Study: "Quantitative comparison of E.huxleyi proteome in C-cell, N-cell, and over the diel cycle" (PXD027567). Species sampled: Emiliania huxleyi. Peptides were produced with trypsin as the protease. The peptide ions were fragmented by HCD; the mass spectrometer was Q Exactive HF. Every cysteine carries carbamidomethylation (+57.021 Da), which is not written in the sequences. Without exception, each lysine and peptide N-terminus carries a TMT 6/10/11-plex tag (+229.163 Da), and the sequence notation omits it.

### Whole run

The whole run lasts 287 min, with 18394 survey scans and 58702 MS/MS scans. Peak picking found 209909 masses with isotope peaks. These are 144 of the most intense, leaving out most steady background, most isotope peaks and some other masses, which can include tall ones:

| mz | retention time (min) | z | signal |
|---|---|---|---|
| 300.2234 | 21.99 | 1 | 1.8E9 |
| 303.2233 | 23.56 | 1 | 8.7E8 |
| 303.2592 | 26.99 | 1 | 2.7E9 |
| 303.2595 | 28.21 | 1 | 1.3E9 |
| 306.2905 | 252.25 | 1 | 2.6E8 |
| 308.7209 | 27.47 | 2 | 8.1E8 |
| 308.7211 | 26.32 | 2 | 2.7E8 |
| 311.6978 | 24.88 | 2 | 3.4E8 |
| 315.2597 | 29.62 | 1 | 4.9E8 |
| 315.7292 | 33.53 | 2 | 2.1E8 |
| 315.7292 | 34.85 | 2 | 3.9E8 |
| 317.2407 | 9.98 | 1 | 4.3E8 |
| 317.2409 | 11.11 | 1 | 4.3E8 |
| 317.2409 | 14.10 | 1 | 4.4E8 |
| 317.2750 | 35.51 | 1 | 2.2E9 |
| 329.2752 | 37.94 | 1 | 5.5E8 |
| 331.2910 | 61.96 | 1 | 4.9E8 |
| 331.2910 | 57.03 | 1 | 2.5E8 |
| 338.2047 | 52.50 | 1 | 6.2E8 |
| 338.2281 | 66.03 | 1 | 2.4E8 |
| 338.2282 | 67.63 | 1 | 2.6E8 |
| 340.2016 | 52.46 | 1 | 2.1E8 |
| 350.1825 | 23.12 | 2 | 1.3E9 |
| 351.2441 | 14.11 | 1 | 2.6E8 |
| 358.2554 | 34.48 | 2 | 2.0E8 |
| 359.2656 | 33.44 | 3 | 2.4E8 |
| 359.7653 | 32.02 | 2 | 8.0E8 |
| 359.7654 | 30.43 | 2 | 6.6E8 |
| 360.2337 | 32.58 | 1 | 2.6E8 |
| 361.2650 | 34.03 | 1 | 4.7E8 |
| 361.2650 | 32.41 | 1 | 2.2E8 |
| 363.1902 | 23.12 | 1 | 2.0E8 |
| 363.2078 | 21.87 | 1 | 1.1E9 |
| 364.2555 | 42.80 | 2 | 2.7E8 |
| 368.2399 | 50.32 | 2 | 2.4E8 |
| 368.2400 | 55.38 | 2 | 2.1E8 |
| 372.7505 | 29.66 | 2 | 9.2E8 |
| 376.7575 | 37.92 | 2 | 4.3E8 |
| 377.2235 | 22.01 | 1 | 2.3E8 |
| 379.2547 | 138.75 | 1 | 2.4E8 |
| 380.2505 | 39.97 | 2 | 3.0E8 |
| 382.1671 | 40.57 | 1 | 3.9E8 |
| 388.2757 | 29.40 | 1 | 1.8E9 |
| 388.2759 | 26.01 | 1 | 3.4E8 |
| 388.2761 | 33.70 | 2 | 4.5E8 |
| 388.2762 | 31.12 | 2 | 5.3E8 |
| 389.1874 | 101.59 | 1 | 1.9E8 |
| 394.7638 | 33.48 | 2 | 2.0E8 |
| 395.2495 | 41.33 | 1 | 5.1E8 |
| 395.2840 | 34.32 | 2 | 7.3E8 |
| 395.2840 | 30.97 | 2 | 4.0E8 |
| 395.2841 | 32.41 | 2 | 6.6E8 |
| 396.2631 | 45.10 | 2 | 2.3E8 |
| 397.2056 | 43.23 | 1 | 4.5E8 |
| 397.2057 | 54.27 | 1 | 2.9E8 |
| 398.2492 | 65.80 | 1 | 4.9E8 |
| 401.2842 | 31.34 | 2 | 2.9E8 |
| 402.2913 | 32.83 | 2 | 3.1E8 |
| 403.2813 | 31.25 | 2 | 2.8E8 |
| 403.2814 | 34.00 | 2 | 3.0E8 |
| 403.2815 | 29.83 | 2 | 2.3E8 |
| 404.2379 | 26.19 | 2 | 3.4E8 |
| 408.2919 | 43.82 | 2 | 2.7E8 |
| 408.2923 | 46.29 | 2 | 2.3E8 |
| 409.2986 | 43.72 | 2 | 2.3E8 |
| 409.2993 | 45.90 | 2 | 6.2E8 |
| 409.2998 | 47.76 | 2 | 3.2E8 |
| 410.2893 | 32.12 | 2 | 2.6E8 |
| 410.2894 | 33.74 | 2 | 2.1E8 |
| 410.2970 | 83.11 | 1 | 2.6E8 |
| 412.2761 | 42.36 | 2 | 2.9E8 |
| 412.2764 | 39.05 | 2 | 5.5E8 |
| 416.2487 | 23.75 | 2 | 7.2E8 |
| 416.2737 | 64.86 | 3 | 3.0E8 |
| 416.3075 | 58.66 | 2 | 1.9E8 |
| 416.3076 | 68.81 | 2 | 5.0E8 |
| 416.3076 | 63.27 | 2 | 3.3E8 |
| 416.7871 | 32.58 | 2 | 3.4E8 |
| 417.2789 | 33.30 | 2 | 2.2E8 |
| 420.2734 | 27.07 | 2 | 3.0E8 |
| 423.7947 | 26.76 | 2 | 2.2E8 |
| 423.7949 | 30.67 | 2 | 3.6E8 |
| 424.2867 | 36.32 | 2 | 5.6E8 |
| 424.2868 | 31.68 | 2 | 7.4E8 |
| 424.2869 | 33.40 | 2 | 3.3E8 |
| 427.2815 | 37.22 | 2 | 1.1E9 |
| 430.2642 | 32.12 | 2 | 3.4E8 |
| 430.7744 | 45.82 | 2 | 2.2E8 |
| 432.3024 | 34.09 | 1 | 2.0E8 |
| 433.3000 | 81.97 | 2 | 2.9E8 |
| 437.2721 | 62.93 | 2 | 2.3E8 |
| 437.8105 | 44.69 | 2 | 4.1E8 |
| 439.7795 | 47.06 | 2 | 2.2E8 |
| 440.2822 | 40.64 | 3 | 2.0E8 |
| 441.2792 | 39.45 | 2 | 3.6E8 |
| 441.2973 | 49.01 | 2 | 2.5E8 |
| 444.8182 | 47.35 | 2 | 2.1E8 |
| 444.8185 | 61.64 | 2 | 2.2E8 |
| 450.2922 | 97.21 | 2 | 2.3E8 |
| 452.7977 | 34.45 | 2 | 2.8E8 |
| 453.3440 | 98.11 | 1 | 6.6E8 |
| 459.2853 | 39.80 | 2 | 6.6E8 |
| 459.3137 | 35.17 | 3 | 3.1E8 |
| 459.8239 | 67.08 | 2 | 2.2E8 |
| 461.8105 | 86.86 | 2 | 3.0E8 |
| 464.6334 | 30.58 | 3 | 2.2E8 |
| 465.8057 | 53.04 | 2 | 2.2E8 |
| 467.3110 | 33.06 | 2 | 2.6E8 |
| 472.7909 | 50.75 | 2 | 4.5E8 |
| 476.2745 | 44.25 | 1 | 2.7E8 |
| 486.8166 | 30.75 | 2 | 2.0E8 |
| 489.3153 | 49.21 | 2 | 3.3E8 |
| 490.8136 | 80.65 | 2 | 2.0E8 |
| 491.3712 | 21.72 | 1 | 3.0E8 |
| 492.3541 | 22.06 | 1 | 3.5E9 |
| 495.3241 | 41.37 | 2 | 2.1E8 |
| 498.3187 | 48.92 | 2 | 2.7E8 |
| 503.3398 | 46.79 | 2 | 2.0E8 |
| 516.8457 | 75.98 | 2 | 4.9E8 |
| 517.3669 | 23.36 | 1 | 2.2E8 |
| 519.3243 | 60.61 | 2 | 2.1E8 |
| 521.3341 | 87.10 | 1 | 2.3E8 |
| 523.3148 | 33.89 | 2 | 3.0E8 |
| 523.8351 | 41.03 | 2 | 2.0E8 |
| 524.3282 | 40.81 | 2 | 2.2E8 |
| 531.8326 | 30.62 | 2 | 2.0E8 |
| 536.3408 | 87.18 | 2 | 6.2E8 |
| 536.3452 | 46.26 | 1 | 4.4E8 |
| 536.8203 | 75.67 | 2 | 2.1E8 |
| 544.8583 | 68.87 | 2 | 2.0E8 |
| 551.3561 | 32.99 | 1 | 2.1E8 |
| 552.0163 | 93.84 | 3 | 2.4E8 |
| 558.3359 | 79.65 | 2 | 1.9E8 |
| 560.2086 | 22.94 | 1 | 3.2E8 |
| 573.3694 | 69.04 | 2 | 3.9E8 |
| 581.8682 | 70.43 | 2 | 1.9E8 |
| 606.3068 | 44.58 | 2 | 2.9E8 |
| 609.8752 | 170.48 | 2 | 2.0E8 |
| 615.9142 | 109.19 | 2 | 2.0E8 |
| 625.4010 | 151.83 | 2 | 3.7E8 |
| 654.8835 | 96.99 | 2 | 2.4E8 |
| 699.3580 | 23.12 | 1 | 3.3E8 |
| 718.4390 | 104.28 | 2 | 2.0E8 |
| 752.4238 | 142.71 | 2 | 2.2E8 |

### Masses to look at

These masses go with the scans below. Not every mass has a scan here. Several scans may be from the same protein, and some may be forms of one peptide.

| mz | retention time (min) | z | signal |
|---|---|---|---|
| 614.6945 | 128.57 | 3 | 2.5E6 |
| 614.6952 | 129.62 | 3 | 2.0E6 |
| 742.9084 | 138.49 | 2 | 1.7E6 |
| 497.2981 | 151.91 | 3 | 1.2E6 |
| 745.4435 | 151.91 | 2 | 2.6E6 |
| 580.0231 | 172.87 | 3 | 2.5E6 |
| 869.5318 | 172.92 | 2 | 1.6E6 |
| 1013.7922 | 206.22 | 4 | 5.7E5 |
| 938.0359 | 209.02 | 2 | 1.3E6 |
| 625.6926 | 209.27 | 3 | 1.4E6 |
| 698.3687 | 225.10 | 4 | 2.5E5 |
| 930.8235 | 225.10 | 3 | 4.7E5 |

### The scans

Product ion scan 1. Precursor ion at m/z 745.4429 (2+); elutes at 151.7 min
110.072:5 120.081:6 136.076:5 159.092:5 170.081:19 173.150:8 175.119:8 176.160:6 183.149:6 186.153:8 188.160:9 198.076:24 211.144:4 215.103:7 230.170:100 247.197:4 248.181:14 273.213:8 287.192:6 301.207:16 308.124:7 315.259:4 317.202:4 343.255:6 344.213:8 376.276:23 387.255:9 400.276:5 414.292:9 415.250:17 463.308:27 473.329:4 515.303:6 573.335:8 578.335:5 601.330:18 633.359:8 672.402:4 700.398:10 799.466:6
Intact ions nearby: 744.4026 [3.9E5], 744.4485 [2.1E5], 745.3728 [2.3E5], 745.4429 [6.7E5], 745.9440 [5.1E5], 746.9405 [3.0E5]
Call: GGAWVVIDSK
P(correct): 99%
Peak labels: 159.092 (imm. W); 230.170 (intact tag); 287.192 (b1); 344.213 (b2); 376.276 (y1); 387.255 (a3); 415.250 (b3); 463.308 (y2); 573.335 (a4); 578.335 (y3); 601.330 (b4); 672.402 (a5); 700.398 (b5); 799.466 (b6)

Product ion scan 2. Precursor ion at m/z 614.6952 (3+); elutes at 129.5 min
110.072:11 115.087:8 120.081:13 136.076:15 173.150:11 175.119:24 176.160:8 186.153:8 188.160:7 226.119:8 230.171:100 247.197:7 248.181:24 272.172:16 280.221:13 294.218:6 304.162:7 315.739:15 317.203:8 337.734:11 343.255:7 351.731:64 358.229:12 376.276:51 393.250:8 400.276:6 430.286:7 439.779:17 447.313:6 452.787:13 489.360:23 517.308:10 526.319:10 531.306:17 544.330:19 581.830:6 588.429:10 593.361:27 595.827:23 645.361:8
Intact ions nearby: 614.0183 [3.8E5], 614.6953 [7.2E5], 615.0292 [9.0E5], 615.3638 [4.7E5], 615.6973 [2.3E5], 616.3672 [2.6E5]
Call: KDM(+15.99)FEEVLK
P(correct): 99%
Peak labels: 120.081 (imm. F); 230.171 (intact tag); 294.218 (b1(2+)); 351.731 (b2(2+)); 376.276 (y1); 489.360 (y2); 588.429 (y3); 593.361 (parent-64(3+))

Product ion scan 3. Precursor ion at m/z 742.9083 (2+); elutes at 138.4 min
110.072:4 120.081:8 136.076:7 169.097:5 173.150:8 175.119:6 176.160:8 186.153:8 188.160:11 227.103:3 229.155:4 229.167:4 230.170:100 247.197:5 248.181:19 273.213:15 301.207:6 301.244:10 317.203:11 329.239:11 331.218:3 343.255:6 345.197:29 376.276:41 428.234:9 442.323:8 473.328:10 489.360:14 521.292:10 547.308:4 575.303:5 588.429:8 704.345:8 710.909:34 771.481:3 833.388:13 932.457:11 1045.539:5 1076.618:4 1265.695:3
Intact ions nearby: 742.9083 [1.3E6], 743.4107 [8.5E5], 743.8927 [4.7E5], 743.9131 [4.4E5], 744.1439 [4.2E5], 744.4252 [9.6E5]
Compared with scan 2, this peptide measures about 357.26 Da lighter. Shared peaks include scan 2's y1, y2 and y3.
Call: DM(+15.99)FEEVLK
P(correct): 98%
Peak labels: 120.081 (imm. F); 230.170 (intact tag); 317.203 (a1); 345.197 (b1); 376.276 (y1); 428.234 (b2-64); 489.360 (y2); 575.303 (b3-64); 588.429 (y3); 704.345 (b4-64); 710.909 (parent-64(2+)); 833.388 (b5-64); 932.457 (b6-64); 1045.539 (b7-64); 1076.618 (y7-64)

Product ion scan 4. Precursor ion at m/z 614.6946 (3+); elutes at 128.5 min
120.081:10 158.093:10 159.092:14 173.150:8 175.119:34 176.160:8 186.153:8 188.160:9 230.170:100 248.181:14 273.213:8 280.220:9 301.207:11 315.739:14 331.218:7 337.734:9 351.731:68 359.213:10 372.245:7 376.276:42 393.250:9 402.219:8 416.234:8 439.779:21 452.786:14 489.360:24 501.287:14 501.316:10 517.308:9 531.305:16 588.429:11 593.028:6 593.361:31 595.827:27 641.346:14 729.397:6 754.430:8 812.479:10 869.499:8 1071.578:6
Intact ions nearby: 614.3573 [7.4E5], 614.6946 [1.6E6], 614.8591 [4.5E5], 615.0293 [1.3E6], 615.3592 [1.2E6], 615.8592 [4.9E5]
The same precursor as scan 2. Shared peaks include that scan's b2(2+), y1, y2 and y3.
Call: KDM(+15.99)FEEVLK
P(correct): 99%
Peak labels: 120.081 (imm. F); 230.170 (intact tag); 351.731 (b2(2+)); 376.276 (y1); 489.360 (y2); 588.429 (y3); 593.361 (parent-64(3+))

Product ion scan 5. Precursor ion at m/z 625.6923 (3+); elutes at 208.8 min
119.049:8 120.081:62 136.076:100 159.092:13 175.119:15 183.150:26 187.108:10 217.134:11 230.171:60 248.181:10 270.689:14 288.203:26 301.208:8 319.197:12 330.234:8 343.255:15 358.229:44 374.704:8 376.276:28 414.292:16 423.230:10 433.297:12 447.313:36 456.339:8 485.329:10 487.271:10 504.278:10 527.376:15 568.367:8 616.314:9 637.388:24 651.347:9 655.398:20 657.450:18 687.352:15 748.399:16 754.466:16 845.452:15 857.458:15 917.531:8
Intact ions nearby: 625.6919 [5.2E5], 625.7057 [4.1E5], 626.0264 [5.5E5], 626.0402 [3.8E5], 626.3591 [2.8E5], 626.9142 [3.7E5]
Call: QPISVYIPPFSEIR
P(correct): 99%
Peak labels: 120.081 (imm. F); 136.076 (imm. Y); 175.119 (y1); 187.108 (int. SV); 230.171 (intact tag); 288.203 (y2); 330.234 (a1); 358.229 (b1); 374.704 (y6(2+)); 423.230 (y7(2+)); 504.278 (y4); 568.367 (b3); 637.388 (b4-18); 651.347 (y5); 655.398 (b4); 748.399 (y6); 754.466 (b5); 845.452 (y7); 917.531 (b6)

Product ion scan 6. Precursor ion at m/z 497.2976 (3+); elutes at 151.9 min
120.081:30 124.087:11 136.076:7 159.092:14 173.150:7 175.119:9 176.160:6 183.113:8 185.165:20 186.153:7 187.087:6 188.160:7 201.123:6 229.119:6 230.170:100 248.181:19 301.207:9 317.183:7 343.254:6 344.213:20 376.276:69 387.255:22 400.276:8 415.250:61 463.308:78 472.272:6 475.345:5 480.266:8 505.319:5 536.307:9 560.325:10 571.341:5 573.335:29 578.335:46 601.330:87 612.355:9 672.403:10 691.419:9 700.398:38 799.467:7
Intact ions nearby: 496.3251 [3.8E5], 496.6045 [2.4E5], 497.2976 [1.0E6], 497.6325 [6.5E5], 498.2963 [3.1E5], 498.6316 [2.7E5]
Same neutral mass as scan 1, at another charge and at about the same time. Shared peaks include that scan's b2, b3, b4, b5, b6, y1, y2 and y3.
Call: GGAWVVIDSK
P(correct): 99%
Peak labels: 159.092 (imm. W); 201.123 (int. ID-28); 229.119 (int. ID); 230.170 (intact tag); 344.213 (b2); 376.276 (y1); 387.255 (a3); 415.250 (b3); 463.308 (y2); 560.325 (y3-18); 573.335 (a4); 578.335 (y3); 601.330 (b4); 672.403 (a5); 691.419 (y4); 700.398 (b5); 799.467 (b6)

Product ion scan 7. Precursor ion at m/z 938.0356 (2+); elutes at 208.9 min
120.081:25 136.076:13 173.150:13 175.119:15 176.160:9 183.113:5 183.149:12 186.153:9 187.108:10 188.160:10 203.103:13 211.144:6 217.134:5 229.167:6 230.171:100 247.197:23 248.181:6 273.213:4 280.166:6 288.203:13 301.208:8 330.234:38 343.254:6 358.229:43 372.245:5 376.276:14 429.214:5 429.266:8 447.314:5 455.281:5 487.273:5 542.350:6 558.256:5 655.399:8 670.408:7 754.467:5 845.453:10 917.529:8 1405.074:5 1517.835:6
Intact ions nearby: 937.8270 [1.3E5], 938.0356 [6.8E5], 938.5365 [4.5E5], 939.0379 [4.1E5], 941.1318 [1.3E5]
Same neutral mass as scan 5, at another charge and at about the same time. Shared peaks include scan 5's b1, b4, b5, b6, y1, y2 and y7.
Call: QPISVYIPPFSEIR
P(correct): 99%
Peak labels: 120.081 (imm. F); 136.076 (imm. Y); 175.119 (y1); 230.171 (intact tag); 288.203 (y2); 330.234 (a1); 358.229 (b1); 429.214 (int. PPFS); 455.281 (b2); 558.256 (int. PPFSE); 655.399 (b4); 754.467 (b5); 845.453 (y7); 917.529 (b6); 1517.835 (y13)

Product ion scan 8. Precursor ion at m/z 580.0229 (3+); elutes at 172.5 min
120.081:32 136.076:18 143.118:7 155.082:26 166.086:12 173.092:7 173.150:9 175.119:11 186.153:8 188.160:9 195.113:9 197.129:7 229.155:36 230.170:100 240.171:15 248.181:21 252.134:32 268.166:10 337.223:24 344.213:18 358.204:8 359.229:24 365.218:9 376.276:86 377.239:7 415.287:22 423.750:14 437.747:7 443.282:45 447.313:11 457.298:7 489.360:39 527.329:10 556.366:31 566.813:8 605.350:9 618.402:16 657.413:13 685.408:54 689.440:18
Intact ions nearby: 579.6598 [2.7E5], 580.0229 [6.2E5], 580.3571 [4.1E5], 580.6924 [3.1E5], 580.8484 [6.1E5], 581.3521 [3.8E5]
Call: GGVLEPPGIAEIK
P(correct): 99%
Peak labels: 155.082 (int. PG); 195.113 (int. PP); 230.170 (intact tag); 252.134 (int. PPG); 268.166 (int. PGI); 344.213 (b2); 365.218 (int. PPGI); 376.276 (y1); 415.287 (a3); 443.282 (b3); 489.360 (y2); 527.329 (y8(2+)); 556.366 (b4); 618.402 (y3); 657.413 (a5); 685.408 (b5); 689.440 (y4)

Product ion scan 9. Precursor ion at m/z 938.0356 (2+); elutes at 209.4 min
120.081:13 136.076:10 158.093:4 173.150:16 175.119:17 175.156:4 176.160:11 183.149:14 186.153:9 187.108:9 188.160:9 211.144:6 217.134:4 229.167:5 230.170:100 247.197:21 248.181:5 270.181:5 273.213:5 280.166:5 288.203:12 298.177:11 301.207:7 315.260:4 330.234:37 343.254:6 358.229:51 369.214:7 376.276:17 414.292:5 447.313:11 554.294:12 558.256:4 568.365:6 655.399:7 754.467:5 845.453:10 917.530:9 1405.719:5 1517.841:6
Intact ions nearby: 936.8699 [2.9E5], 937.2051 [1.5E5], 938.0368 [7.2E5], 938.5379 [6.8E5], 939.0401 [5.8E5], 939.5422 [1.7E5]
Same precursor as scan 7. The peaks in common include that scan's b1, b4, b5, b6, y1, y2, y7 and y13.
Call: QPISVYIPPFSEIR
P(correct): 99%
Peak labels: 120.081 (imm. F); 136.076 (imm. Y); 158.093 (y1-17); 175.119 (y1); 230.170 (intact tag); 280.166 (int. PIS-18); 288.203 (y2); 298.177 (int. PIS); 330.234 (a1); 358.229 (b1); 558.256 (int. PPFSE); 568.365 (b3); 655.399 (b4); 754.467 (b5); 845.453 (y7); 917.530 (b6); 1517.841 (y13)

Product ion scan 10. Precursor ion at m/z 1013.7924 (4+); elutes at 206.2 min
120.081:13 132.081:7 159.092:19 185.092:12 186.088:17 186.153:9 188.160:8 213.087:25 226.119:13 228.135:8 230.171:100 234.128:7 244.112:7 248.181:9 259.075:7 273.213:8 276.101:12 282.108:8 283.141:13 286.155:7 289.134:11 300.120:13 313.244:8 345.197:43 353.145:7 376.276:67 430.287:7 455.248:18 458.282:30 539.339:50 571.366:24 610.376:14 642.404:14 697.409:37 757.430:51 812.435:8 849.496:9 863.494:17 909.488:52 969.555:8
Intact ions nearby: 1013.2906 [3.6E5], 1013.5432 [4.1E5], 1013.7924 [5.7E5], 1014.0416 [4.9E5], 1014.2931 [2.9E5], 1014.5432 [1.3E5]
Call: DILADPANLESKPQVQM(+15.99)QAGQVWFPDSAYK with an M+2 precursor
P(correct): 80%
Could also be: DILADPANLESKPQVQMQAGQVW(+15.99)FPDSAYK with an M+2 precursor (5%)
Peak labels, assuming the first: 120.081 (imm. F); 159.092 (imm. W); 185.092 (int. DP-28); 186.088 (int. AN); 213.087 (int. DP); 226.119 (int. PQ); 228.135 (int. NL); 230.171 (intact tag); 276.101 (int. QM(+15.99)); 282.108 (int. PDS-18); 283.141 (int. PAN); 286.155 (int. VW); 300.120 (int. PDS); 345.197 (b1); 376.276 (y1); 430.287 (a2); 455.248 (y6(2+)); 458.282 (b2); 539.339 (y2); 571.366 (b3); 610.376 (y3); 642.404 (b4); 697.409 (y4); 757.430 (b5); 812.435 (y5); 863.494 (b12(2+)); 909.488 (y6)

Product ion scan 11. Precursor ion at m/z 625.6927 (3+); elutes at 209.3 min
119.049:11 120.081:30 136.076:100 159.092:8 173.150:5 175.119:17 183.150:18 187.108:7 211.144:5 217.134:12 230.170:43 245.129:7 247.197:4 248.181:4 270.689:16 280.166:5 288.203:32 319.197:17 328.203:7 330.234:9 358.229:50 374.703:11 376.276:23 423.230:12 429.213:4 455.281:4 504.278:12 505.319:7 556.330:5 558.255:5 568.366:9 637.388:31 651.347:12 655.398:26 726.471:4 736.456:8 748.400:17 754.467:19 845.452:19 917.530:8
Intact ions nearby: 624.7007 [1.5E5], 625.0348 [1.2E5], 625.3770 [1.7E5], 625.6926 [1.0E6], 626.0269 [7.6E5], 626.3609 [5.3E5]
Same neutral mass as scan 7, at another charge and at about the same time. The peaks in common include scan 7's b1, b2, b4, b5, b6, y1, y2 and y7.
Call: QPISVYIPPFSEIR
P(correct): 99%
Peak labels: 120.081 (imm. F); 136.076 (imm. Y); 175.119 (y1); 183.150 (int. PI-28); 187.108 (int. SV); 211.144 (int. PI); 217.134 (int. PF-28); 230.170 (intact tag); 245.129 (int. PF); 288.203 (y2); 330.234 (a1); 358.229 (b1); 374.703 (y6(2+)); 423.230 (y7(2+)); 429.213 (int. PPFS); 455.281 (b2); 504.278 (y4); 558.255 (int. PPFSE); 568.366 (b3); 637.388 (b4-18); 651.347 (y5); 655.398 (b4); 726.471 (a5); 736.456 (b5-18); 748.400 (y6); 754.467 (b5); 845.452 (y7); 917.530 (b6)

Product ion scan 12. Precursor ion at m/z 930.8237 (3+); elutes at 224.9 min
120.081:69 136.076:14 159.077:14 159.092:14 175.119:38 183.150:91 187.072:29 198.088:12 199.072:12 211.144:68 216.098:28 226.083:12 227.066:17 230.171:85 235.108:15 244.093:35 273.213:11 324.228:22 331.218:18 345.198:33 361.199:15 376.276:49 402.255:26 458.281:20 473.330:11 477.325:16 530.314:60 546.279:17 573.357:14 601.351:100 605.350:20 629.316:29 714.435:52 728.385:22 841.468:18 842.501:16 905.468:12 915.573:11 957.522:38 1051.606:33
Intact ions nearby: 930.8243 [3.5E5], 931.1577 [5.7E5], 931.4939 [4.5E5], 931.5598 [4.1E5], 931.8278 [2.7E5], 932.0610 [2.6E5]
Call: TAQAIQDFNTGEGLPLLVM(+15.99)ANWR
P(correct): 99%
Peak labels: 120.081 (imm. F); 159.092 (imm. W); 175.119 (y1); 226.083 (int. GEG-18); 230.171 (intact tag); 244.093 (int. GEG); 324.228 (int. LPL); 331.218 (b1); 361.199 (y2); 402.255 (b2); 530.314 (b3); 546.279 (y4); 573.357 (a4); 601.351 (b4); 629.316 (y5-64); 714.435 (b5); 728.385 (y6-64); 841.468 (y7-64); 842.501 (b6); 905.468 (y7); 957.522 (b7); 1051.606 (y9-64)

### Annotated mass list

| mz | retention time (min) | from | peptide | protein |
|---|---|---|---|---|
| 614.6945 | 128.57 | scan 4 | KDM(+15.99)FEEVLK | Acetyl-CoA carboxylase (A0A7S3S6L0) |
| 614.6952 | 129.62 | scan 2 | KDM(+15.99)FEEVLK | Acetyl-CoA carboxylase (A0A7S3S6L0) |
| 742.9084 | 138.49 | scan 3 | DM(+15.99)FEEVLK | Acetyl-CoA carboxylase (A0A7S3S6L0) |
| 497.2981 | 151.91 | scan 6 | GGAWVVIDSK | Acetyl-CoA carboxylase (A0A7S3S6L0) |
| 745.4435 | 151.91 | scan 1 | GGAWVVIDSK | Acetyl-CoA carboxylase (A0A7S3S6L0) |
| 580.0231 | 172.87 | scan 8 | GGVLEPPGIAEIK | Acetyl-CoA carboxylase (A0A7S3S6L0) |
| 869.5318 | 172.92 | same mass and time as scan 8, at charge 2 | GGVLEPPGIAEIK | Acetyl-CoA carboxylase (A0A7S3S6L0) |
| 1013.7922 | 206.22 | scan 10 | DILADPANLESKPQVQM(+15.99)QAGQVWFPDSAYK with an M+2 precursor (site uncertain) | Acetyl-CoA carboxylase (A0A7S3S6L0) |
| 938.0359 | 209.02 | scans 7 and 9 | QPISVYIPPFSEIR | Acetyl-CoA carboxylase (A0A7S3S6L0) |
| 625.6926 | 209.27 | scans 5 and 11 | QPISVYIPPFSEIR | Acetyl-CoA carboxylase (A0A7S3S6L0) |
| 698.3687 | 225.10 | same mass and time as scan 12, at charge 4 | TAQAIQDFNTGEGLPLLVM(+15.99)ANWR | Acetyl-CoA carboxylase (A0A7S3S6L0) |
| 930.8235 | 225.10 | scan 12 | TAQAIQDFNTGEGLPLLVM(+15.99)ANWR | Acetyl-CoA carboxylase (A0A7S3S6L0) |

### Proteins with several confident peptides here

- Scans 1, 2, 3, 4, 5, 6, 7, 8, 9, 10, 11 and 12: 7 peptides of Acetyl-CoA carboxylase (EHUX00137_LOCUS14817, A0A7S3S6L0). These scans cover residues 1895-1947, 1954-1962, 1976-1999 and 2015-2027 of its 2165 residues.